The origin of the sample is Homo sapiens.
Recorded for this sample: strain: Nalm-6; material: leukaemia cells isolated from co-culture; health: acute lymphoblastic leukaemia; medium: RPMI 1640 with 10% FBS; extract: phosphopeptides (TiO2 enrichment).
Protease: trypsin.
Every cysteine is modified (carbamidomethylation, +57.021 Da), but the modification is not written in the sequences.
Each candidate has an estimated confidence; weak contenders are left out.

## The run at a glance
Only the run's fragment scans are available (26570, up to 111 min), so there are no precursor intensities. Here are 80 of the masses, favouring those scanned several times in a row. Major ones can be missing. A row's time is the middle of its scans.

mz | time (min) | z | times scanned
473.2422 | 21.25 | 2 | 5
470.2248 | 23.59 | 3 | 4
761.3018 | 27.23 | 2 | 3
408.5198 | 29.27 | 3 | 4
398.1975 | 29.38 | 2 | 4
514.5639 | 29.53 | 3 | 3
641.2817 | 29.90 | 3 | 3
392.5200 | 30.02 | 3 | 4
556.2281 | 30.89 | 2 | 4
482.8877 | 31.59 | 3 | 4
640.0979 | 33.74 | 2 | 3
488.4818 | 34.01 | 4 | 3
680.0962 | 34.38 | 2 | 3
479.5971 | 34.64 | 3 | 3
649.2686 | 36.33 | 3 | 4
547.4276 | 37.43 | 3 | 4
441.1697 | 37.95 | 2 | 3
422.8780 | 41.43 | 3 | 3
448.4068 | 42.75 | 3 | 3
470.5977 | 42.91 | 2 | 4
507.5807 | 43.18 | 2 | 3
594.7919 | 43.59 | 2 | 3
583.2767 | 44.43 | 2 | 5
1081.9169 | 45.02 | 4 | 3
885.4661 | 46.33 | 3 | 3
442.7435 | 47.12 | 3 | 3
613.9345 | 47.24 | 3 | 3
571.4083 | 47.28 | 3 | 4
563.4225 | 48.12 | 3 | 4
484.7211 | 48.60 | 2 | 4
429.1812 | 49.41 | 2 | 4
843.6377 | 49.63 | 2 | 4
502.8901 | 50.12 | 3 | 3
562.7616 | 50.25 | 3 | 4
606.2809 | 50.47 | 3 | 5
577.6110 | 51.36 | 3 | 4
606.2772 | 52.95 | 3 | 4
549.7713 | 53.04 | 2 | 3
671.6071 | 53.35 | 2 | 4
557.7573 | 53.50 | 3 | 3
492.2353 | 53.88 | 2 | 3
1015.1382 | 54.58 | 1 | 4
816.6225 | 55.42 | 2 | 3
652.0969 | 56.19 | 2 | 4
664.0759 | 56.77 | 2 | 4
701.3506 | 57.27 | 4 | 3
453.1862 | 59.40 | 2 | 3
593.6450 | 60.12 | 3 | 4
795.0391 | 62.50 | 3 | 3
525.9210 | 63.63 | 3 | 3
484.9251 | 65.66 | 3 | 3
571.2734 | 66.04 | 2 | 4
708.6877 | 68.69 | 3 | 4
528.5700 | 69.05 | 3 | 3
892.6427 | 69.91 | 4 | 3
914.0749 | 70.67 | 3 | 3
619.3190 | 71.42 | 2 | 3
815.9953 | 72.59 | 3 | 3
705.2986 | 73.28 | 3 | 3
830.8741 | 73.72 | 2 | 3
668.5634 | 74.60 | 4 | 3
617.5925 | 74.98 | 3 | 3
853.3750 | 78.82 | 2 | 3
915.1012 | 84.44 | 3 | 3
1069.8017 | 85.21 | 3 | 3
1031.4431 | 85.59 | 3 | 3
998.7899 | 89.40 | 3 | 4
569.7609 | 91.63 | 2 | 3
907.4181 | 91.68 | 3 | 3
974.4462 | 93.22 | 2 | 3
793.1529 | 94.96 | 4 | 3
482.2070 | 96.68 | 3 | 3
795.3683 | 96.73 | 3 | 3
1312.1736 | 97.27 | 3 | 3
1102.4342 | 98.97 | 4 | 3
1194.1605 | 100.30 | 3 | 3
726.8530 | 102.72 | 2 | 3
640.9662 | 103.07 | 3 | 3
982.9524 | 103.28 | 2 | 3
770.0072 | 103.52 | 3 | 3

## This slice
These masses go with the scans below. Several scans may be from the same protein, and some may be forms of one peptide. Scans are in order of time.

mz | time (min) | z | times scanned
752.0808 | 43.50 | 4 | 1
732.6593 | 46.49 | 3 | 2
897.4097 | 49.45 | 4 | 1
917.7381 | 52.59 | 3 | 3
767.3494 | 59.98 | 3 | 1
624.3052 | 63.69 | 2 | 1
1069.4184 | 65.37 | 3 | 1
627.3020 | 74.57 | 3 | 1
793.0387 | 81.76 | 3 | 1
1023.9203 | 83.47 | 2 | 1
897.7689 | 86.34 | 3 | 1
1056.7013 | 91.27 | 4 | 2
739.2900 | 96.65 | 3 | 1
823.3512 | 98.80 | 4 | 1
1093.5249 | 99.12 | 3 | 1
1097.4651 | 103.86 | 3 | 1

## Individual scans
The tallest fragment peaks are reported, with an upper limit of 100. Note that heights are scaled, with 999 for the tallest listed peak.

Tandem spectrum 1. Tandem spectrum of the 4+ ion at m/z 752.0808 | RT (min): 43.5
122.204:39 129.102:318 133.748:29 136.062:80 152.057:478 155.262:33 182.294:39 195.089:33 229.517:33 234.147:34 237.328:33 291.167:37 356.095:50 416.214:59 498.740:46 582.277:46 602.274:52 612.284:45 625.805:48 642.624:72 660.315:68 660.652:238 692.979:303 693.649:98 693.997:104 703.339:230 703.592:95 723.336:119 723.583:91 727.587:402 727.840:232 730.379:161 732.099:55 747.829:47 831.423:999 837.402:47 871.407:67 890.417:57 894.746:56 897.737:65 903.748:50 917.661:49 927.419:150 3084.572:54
Match: KADTEGKS[+79.9663]PSHSSSNRPFT[+79.9663]PPTSTGGSK (outside chance) or KADTEGKS[+79.9663]PSHS[+79.9663]SSNRPFTPPTSTGGSK (outside chance) or KADTEGKS[+79.9663]PSHSS[+79.9663]SNRPFTPPTSTGGSK (outside chance) or KADTEGKS[+79.9663]PSHSSS[+79.9663]NRPFTPPTSTGGSK (outside chance)
The site of the modification is ambiguous.
From: Mediator of RNA polymerase II transcription subunit 1 (MED1, Q15648), if the peptide is right
Peak labels (best match): 129.10 is y1-H2O, 234.15 is y2, 291.17 is y3, 416.21 is b4, 602.27 is b6, 727.59 is precursor-H3PO4++++, 727.84 is precursor-H3PO4++++ isotope, 730.38 is b7, 747.83 is precursor-NH3++++, 831.42 is y9, 897.74 is y25+++

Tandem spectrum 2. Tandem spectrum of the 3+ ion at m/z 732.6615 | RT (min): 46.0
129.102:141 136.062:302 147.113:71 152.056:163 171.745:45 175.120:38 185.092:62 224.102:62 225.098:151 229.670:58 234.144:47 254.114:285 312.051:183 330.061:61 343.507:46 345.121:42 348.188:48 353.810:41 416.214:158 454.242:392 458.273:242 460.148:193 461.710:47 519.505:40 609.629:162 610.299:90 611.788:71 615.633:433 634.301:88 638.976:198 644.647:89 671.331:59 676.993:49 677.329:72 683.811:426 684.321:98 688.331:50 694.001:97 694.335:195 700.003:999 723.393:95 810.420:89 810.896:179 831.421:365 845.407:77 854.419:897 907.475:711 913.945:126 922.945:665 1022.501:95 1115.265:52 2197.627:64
Match: S[+79.9663]PSHSSSNRPFTPPTSTGGSK (uncertain) or SPS[+79.9663]HSSSNRPFTPPTSTGGSK (outside chance)
The site of the modification is ambiguous.
From: Mediator of RNA polymerase II transcription subunit 1 (MED1, Q15648)
Peak labels (best match): 129.10 is y1-H2O, 147.11 is y1, 185.09 is int. PS, 225.10 is int. SH, 234.14 is y2, 254.11 is b3-H3PO4, 348.19 is y4, 416.21 is y9++, 461.71 is b9-H3PO4++, 615.63 is y18+++, 644.65 is y19+++, 676.99 is y20+++, 677.33 is y20+++ isotope, 700.00 is precursor-H3PO4+++, 810.90 is y16++, 831.42 is y9, 845.41 is y17-H2O++, 854.42 is y17++, 913.95 is y18-H2O++, 922.95 is y18++

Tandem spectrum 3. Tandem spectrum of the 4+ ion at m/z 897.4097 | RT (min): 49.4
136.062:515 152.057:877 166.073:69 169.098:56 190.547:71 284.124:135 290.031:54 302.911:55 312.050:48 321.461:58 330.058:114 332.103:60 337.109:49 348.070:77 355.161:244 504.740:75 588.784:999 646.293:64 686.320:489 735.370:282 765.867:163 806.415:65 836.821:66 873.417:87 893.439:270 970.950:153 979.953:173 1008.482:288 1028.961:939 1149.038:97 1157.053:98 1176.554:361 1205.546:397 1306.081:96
Match: RAGSSASS[+79.9663]PPSASSSPHPSAAVPAADPADSASGSSNKR (outside chance) or RAGSSAS[+79.9663]SPPSASSSPHPSAAVPAADPADSASGSSNKR (outside chance) or RAGS[+79.9663]SASSPPSASSSPHPSAAVPAADPADSASGSSNKR (outside chance) or RAGSS[+79.9663]ASSPPSASSSPHPSAAVPAADPADSASGSSNKR (outside chance)
The site of the modification is ambiguous.
From: Terminal nucleotidyltransferase 4B (TENT4B, Q8NDF8), if the peptide is right
Peak labels (best match): 169.10 is int. PA, 284.12 is int. ADP, 355.16 is int. PAAD, 504.74 is y10++, 588.78 is y12++, 646.29 is y13++, 686.32 is b22+++, 735.37 is y7, 765.87 is y16++, 806.42 is y8, 893.44 is y9, 979.95 is b22-H3PO4++, 1008.48 is y10, 1028.96 is b22++, 1157.05 is b26-H3PO4++, 1176.55 is y12

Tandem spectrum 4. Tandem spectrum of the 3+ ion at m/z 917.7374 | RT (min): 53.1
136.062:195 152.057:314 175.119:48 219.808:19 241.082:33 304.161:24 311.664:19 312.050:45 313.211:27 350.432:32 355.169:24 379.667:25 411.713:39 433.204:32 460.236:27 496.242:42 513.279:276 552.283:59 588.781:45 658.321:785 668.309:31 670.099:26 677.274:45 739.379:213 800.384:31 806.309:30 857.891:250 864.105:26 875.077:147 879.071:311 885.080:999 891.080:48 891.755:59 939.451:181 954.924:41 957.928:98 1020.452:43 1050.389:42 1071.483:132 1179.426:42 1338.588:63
Match: RREEGPPPPSPDGASS[+79.9663]DAEPEPPSGR (uncertain) or RREEGPPPPSPDGAS[+79.9663]SDAEPEPPSGR (outside chance)
The site of the modification is ambiguous.
From: Structural maintenance of chromosomes protein 4 (SMC4, Q9NTJ3)
Peak labels (best match): 175.12 is y1, 313.21 is b2, 411.71 is b7++, 460.24 is b8++, 496.24 is y5-NH3, 513.28 is y5, 552.28 is b10++, 658.32 is b12++, 739.38 is y7, 800.38 is b16-H3PO4++, 857.89 is b17-H3PO4++, 885.08 is precursor-H3PO4+++, 939.45 is y9, 957.93 is b19-H3PO4++, 1338.59 is y14-H3PO4

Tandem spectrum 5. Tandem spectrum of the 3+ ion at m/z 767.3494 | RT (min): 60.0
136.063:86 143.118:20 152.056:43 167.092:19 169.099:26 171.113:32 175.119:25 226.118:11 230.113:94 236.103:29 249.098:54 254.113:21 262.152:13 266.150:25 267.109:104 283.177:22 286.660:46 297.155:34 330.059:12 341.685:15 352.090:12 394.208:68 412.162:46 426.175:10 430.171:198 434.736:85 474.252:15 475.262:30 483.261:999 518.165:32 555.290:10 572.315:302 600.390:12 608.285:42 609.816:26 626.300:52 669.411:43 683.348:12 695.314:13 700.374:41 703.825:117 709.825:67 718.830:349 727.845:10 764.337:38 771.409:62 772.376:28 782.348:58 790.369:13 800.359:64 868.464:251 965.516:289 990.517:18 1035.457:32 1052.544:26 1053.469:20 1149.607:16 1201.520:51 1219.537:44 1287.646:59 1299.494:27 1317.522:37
Match: EHYPVSSPSS[+79.9663]PSPPAQPGGVSR (probable) or EHYPVSSPS[+79.9663]SPSPPAQPGGVSR (outside chance)
The site of the modification is ambiguous.
From: Ankyrin repeat domain-containing protein 17 (ANKRD17, O75179)
Peak labels (best match): 169.10 is int. PA, 175.12 is y1, 226.12 is int. QP, 249.10 is b2-H2O, 262.15 is y2, 266.15 is int. PPA, 267.11 is b2, 286.66 is y6++, 297.16 is int. PAQ, 341.69 is y7-H2O++, 352.09 is int. PSS[+79.9663], 394.21 is int. PPAQ, 412.16 is b3-H2O, 430.17 is b3, 434.74 is y9++, 474.25 is y10-H2O++, 475.26 is y5, 483.26 is y10++, 555.29 is y6-NH3, 572.32 is y6, 608.29 is b5-H2O, 609.82 is y13-H3PO4++, 626.30 is b5, 683.35 is y7-NH3, 695.31 is b6-H2O, 700.37 is y7, 771.41 is y8, 782.35 is b7-H2O, 800.36 is b7, 868.46 is y9, 965.52 is y10, 1052.54 is y11, 1053.47 is b10-H3PO4, 1149.61 is y12, 1317.52 is b12-H2O

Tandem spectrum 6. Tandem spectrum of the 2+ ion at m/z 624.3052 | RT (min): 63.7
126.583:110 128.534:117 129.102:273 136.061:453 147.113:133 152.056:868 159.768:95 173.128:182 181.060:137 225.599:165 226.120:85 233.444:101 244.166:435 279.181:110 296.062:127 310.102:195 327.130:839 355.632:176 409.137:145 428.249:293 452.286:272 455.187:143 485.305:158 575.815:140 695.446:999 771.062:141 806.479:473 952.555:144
Match: S[+79.9663]QEQPLLQPK (secure)
From: RING finger protein unkempt homolog (UNK, Q9C0B0)
Peak labels: 129.10 is y1-H2O, 147.11 is y1, 226.12 is int. QP, 244.17 is y2, 296.06 is b2, 327.13 is b3-H3PO4, 452.29 is int. QPLL, 455.19 is b4-H3PO4, 485.31 is y4, 695.45 is y6, 806.48 is y7-NH3, 952.56 is y8

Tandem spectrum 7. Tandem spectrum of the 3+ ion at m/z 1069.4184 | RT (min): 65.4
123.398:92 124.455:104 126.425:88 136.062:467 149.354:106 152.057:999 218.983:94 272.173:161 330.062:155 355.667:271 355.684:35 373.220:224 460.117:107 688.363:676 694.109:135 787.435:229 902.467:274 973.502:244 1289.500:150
Match: no peptide assigned

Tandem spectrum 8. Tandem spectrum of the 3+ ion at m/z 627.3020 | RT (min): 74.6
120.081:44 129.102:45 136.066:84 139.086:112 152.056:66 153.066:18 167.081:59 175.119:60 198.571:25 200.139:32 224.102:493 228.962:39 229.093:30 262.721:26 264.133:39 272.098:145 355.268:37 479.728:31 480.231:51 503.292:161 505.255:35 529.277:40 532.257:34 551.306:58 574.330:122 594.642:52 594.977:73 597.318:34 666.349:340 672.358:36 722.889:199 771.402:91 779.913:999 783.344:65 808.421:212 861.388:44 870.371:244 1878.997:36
Match: S[+79.9663]PGNLTEREELAGSLAR (secure)
From: Sharpin (SHARPIN, Q9H0F6)
Peak labels: 167.08 is b2-H3PO4, 175.12 is y1, 224.10 is b3-H3PO4, 503.29 is y5, 551.31 is y10++, 574.33 is y6, 594.64 is precursor-H3PO4+++, 594.98 is precursor-H3PO4+++ isotope, 666.35 is y12++, 722.89 is y13++, 771.40 is y14-NH3++, 779.91 is y14++, 808.42 is y15++

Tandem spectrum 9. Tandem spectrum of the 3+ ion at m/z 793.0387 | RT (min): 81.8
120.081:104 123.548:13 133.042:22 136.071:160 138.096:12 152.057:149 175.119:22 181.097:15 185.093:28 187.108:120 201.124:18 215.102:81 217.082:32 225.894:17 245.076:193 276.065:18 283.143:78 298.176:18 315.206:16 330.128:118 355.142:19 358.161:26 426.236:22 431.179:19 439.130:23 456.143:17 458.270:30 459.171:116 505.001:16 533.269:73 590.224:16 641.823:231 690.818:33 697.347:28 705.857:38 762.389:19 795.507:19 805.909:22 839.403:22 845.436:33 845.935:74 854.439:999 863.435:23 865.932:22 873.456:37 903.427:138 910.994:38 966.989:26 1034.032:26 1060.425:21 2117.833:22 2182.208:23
Match: DVDELPSLQPSVGS[+79.9663]PSRPSSSR (favoured) or DVDELPSLQPS[+79.9663]VGSPSRPSSSR (outside chance)
The site of the modification is ambiguous.
From: Striatin (STRN, O43815)
Peak labels (best match): 175.12 is y1, 185.09 is int. PS, 187.11 is a2, 201.12 is int. SL, 215.10 is b2, 217.08 is int. DE-CO, 245.08 is int. DE, 298.18 is int. LPS, 330.13 is b3, 358.16 is int. DEL, 426.24 is int. PSLQ, 431.18 is a4, 459.17 is b4, 533.27 is y5, 641.82 is y13-H3PO4++, 690.82 is y13++, 705.86 is y14-H3PO4++, 762.39 is y15-H3PO4++, 805.91 is y16-H3PO4++, 854.44 is y17-H3PO4++, 873.46 is y8, 903.43 is y17++, 910.99 is y18-H3PO4++

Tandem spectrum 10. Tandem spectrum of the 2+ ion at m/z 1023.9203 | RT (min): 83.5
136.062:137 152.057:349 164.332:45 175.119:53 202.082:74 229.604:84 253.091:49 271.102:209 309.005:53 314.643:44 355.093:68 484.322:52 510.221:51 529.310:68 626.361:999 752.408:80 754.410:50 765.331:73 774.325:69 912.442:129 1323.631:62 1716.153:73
Match: NSSLGS[+79.9663]PSNLCGS[+79.9663]PPGSIR (uncertain) or NSS[+79.9663]LGSPSNLCGS[+79.9663]PPGSIR (outside chance)
The site of the modification is ambiguous.
From: RING finger protein unkempt homolog (UNK, Q9C0B0), if the peptide is right
Peak labels (best match): 175.12 is y1, 202.08 is b2, 271.10 is b3-H2O, 529.31 is y5, 626.36 is y6, 752.41 is y8-H3PO4, 774.33 is y15-H3PO4++, 912.44 is y9-H3PO4, 1323.63 is y13-H3PO4

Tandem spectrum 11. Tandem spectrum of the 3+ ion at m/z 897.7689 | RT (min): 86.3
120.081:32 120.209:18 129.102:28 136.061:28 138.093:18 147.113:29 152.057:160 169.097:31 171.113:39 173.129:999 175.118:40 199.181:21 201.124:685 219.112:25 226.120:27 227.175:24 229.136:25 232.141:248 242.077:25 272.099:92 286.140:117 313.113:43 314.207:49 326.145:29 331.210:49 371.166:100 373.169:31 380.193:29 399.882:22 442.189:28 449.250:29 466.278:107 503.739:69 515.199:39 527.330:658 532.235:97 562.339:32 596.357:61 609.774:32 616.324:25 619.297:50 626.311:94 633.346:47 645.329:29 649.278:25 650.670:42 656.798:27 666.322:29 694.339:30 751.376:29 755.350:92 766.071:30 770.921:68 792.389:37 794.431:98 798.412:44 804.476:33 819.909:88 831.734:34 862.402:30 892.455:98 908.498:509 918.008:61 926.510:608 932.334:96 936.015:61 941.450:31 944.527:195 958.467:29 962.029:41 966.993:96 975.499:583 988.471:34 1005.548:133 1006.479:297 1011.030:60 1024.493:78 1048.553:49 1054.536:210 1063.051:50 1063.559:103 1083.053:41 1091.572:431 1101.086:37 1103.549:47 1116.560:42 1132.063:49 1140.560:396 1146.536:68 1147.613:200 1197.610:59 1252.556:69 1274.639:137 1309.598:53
Match: SLLGDSAPTLHLNKGT[+79.9663]PSQS[+79.9663]PVVGR (secure)
From: Arf-GAP domain and FG repeat-containing protein 1 (AGFG1, P52594)
Peak labels: 169.10 is int. AP, 171.11 is int. LG, 173.13 is a2, 175.12 is y1, 199.18 is int. LL-CO, 201.12 is b2, 227.18 is int. LL, 232.14 is y2, 286.14 is int. LGD, 314.21 is b3, 331.21 is y3, 449.25 is int. PTLH, 503.74 is y9++, 527.33 is y5, 562.34 is int. PTLHL, 596.36 is y6-H3PO4, 626.31 is b7-H2O, 694.34 is y6, 751.38 is y14-H3PO4++, 794.43 is b16-H3PO4++, 819.91 is y15-H3PO4++, 908.50 is y9-H3PO4, 975.50 is y18-H3PO4++, 988.47 is y9-H2O, 1006.48 is y9, 1011.03 is y19-H3PO4++, 1024.49 is y18++, 1054.54 is y20-H3PO4++, 1132.06 is b22-H3PO4++, 1140.56 is y22-H3PO4++, 1146.54 is y11-H3PO4, 1274.64 is y12-H3PO4

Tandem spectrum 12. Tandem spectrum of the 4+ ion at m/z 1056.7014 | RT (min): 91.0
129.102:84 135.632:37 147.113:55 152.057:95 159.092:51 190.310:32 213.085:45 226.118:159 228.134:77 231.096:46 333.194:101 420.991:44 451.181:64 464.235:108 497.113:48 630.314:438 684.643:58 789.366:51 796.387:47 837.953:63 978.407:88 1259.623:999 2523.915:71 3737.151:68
Match: YGTELNQGDMKPPS[+79.9663]YDSDEGNETEVQPQQNSQLMWK (outside chance) or YGTELNQGDMKPPSYDS[+79.9663]DEGNETEVQPQQNSQLMWK (outside chance) or YGTELNQGDMKPPSYDSDEGNET[+79.9663]EVQPQQNSQLMWK (outside chance) or YGTELNQGDMKPPSY[+79.9663]DSDEGNETEVQPQQNSQLMWK (outside chance)
The site of the modification is ambiguous.
From: Striatin (STRN, O43815), if the peptide is right
Peak labels (best match): 129.10 is y1-H2O, 147.11 is y1, 159.09 is imm. W, 213.09 is int. TE-H2O, 226.12 is int. QP, 228.13 is int. LN, 231.10 is int. TE, 333.19 is y2, 451.18 is b4, 464.24 is y3, 630.31 is y10++, 978.41 is b9, 1259.62 is y10

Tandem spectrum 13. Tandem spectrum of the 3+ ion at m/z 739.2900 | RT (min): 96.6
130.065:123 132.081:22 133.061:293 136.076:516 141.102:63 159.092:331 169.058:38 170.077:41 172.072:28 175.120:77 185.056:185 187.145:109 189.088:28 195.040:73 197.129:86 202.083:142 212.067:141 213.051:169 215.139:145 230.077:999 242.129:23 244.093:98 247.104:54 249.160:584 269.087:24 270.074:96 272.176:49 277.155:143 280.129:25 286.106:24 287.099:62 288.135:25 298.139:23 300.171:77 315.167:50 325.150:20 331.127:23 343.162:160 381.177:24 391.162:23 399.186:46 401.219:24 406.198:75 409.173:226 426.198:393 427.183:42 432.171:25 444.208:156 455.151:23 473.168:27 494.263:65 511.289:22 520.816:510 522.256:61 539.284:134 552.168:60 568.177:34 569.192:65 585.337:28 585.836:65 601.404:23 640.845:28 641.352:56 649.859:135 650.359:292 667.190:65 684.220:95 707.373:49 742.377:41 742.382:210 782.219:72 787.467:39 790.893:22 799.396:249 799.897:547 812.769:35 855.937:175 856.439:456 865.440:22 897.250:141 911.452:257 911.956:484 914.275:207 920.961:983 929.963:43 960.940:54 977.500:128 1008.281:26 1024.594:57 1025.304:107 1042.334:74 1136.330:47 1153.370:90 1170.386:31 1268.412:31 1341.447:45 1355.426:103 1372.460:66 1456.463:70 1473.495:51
Match: DNLTLWTSDQQDDDGGEGNN plus a sodium ion in place of a proton (+21.982 Da), site not determined (probable)
From: 14-3-3 protein gamma (YWHAG, P61981)
Peak labels: 133.06 is y1, 159.09 is imm. W, 202.08 is a2, 212.07 is b2-H2O, 213.05 is b2-NH3, 230.08 is b2, 247.10 is y2, 287.10 is y3-NH3, 315.17 is a3, 325.15 is b3-H2O, 331.13 is int. SDQ, 343.16 is b3, 401.22 is int. TLW, 426.20 is b4-H2O, 427.18 is b4-NH3, 432.17 is int. TSDQ, 444.21 is b4, 455.15 is y4, 539.28 is b5-H2O, 552.17 is y6-NH3, 569.19 is y6, 667.19 is y7-NH3, 684.22 is y7, 782.22 is y8-NH3, 897.25 is y9-NH3, 914.28 is y9, 1025.30 is y10-NH3, 1042.33 is y10, 1153.37 is y11-NH3, 1170.39 is y11, 1355.43 is y13-NH3, 1372.46 is y13, 1456.46 is y14-NH3, 1473.50 is y14

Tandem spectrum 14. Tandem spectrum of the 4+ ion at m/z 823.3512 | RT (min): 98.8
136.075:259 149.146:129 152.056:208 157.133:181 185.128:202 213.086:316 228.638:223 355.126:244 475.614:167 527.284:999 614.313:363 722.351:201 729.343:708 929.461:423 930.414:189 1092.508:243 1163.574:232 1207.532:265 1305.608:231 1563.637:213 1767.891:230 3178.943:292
Match: ALSEEMADTLEEGSAS[+79.9663]PTSPDYSLDSPGPEK (outside chance) or ALSEEMADTLEEGSASPTS[+79.9663]PDYSLDSPGPEK (outside chance) or ALS[+79.9663]EEMADTLEEGSASPTSPDYSLDSPGPEK (outside chance) or ALSEEMADTLEEGS[+79.9663]ASPTSPDYSLDSPGPEK (outside chance)
The site of the modification is ambiguous.
From: SAM and SH3 domain-containing protein 3 (SASH3, O75995), if the peptide is right
Peak labels (best match): 136.08 is imm. Y, 157.13 is a2, 185.13 is b2, 213.09 is int. PD, 527.28 is y5, 614.31 is y6, 729.34 is y7, 929.46 is y9, 1092.51 is y10, 1207.53 is y11

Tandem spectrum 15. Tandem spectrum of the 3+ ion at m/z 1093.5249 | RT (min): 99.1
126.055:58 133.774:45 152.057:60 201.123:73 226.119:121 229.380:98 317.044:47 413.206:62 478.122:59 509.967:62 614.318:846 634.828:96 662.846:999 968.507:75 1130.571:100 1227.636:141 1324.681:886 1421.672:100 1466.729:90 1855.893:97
Match: SLTEISTDFDRSS[+79.9663]PPLQPPPVNSLTTENR (outside chance) or SLTEISTDFDRS[+79.9663]SPPLQPPPVNSLTTENR (outside chance) or SLTEIS[+79.9663]TDFDRSSPPLQPPPVNSLTTENR (outside chance)
The site of the modification is ambiguous.
From: Ubiquitin carboxyl-terminal hydrolase CYLD (CYLD, Q9NQC7), if the peptide is right
Peak labels (best match): 201.12 is b2, 226.12 is int. QP, 413.21 is b4-H2O, 614.32 is y11++, 662.85 is y12++, 1130.57 is y10, 1227.64 is y11, 1324.68 is y12

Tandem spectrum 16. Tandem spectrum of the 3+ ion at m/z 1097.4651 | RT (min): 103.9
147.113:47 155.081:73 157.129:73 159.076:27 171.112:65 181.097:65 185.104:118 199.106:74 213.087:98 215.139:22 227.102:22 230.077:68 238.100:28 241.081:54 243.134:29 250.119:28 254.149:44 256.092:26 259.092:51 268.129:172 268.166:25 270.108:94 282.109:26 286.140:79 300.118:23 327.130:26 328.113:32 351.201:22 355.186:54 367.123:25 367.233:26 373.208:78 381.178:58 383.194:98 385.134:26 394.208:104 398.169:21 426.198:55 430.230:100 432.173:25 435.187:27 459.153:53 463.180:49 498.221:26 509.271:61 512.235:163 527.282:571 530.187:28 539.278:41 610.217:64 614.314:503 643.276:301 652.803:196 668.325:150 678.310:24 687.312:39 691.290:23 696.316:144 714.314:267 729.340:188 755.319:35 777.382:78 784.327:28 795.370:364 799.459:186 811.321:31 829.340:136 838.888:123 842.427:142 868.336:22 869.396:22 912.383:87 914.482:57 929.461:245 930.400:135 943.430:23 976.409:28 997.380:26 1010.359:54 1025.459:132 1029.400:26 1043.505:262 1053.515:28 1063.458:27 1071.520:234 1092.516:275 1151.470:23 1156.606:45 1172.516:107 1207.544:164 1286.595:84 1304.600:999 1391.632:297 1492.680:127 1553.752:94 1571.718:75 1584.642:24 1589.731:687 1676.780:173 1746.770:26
Match: ALS[+79.9663]EEMADTLEEGSASPTSPDYSLDSPGPEK (secure)
From: SAM and SH3 domain-containing protein 3 (SASH3, O75995)
Peak labels: 147.11 is y1, 155.08 is int. PG, 159.08 is int. SA, 171.11 is int. PT-CO, 181.10 is int. PT-H2O, 199.11 is int. PT, 213.09 is int. PD, 215.14 is int. TL, 227.10 is int. PE, 241.08 is int. EE-H2O, 243.13 is int. LE, 254.15 is b3-H3PO4, 259.09 is int. EE, 268.13 is int. SPT-H2O, 282.11 is int. SPD-H2O, 286.14 is int. SPT, 300.12 is int. SPD, 373.21 is y3, 381.18 is int. PGPE, 383.19 is b4-H3PO4, 430.23 is y4, 463.18 is int. SPDY, 498.22 is int. PTSPD, 509.27 is y5-H2O, 512.24 is b5-H3PO4, 527.28 is y5, 610.22 is b5, 614.31 is y6, 643.28 is b6-H3PO4, 652.80 is y12++, 687.31 is y13-H2O++, 691.29 is int. PDYSLD, 696.32 is y13++, 714.31 is b7-H3PO4, 729.34 is y7, 795.37 is y15++, 829.34 is b8-H3PO4, 838.89 is y16++, 842.43 is y8, 929.46 is y9, 1010.36 is b9-H2O, 1092.52 is y10, 1172.52 is b11-H3PO4, 1207.54 is y11, 1286.60 is y12-H2O, 1304.60 is y12, 1391.63 is y13, 1492.68 is y14, 1571.72 is y15-H2O, 1589.73 is y15

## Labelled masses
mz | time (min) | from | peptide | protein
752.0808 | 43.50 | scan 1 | KADTEGKS[+79.9663]PSHSSSNRPFT[+79.9663]PPTSTGGSK (only a guess) | MED1, if the peptide is right
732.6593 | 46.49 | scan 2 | S[+79.9663]PSHSSSNRPFTPPTSTGGSK (site uncertain) | MED1
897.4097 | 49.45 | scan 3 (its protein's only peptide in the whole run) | RAGSSASS[+79.9663]PPSASSSPHPSAAVPAADPADSASGSSNKR (only a guess) | TENT4B, if the peptide is right (rests on one peptide)
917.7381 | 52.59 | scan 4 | RREEGPPPPSPDGASS[+79.9663]DAEPEPPSGR (site uncertain) | SMC4
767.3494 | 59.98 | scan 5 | EHYPVSSPSS[+79.9663]PSPPAQPGGVSR (site uncertain) | ANKRD17
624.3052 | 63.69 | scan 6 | S[+79.9663]QEQPLLQPK | UNK
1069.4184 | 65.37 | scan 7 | not assigned | -
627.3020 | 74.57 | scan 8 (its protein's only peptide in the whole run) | S[+79.9663]PGNLTEREELAGSLAR | SHARPIN (rests on one peptide)
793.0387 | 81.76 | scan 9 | DVDELPSLQPSVGS[+79.9663]PSRPSSSR (site uncertain) | STRN
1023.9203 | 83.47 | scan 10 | NSSLGS[+79.9663]PSNLCGS[+79.9663]PPGSIR (uncertain) | UNK, if the peptide is right
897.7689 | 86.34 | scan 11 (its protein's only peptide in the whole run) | SLLGDSAPTLHLNKGT[+79.9663]PSQS[+79.9663]PVVGR | AGFG1 (rests on one peptide)
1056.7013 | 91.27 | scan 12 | YGTELNQGDMKPPS[+79.9663]YDSDEGNETEVQPQQNSQLMWK (only a guess) | STRN, if the peptide is right
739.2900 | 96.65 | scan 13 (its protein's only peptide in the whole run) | DNLTLWTSDQQDDDGGEGNN plus a sodium ion in place of a proton (+21.982 Da), site not determined | YWHAG (rests on one peptide)
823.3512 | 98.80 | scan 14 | ALSEEMADTLEEGSAS[+79.9663]PTSPDYSLDSPGPEK (only a guess) | SASH3, if the peptide is right
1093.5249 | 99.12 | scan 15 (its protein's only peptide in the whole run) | SLTEISTDFDRSS[+79.9663]PPLQPPPVNSLTTENR (only a guess) | CYLD, if the peptide is right (rests on one peptide)
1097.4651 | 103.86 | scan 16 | ALS[+79.9663]EEMADTLEEGSASPTSPDYSLDSPGPEK | SASH3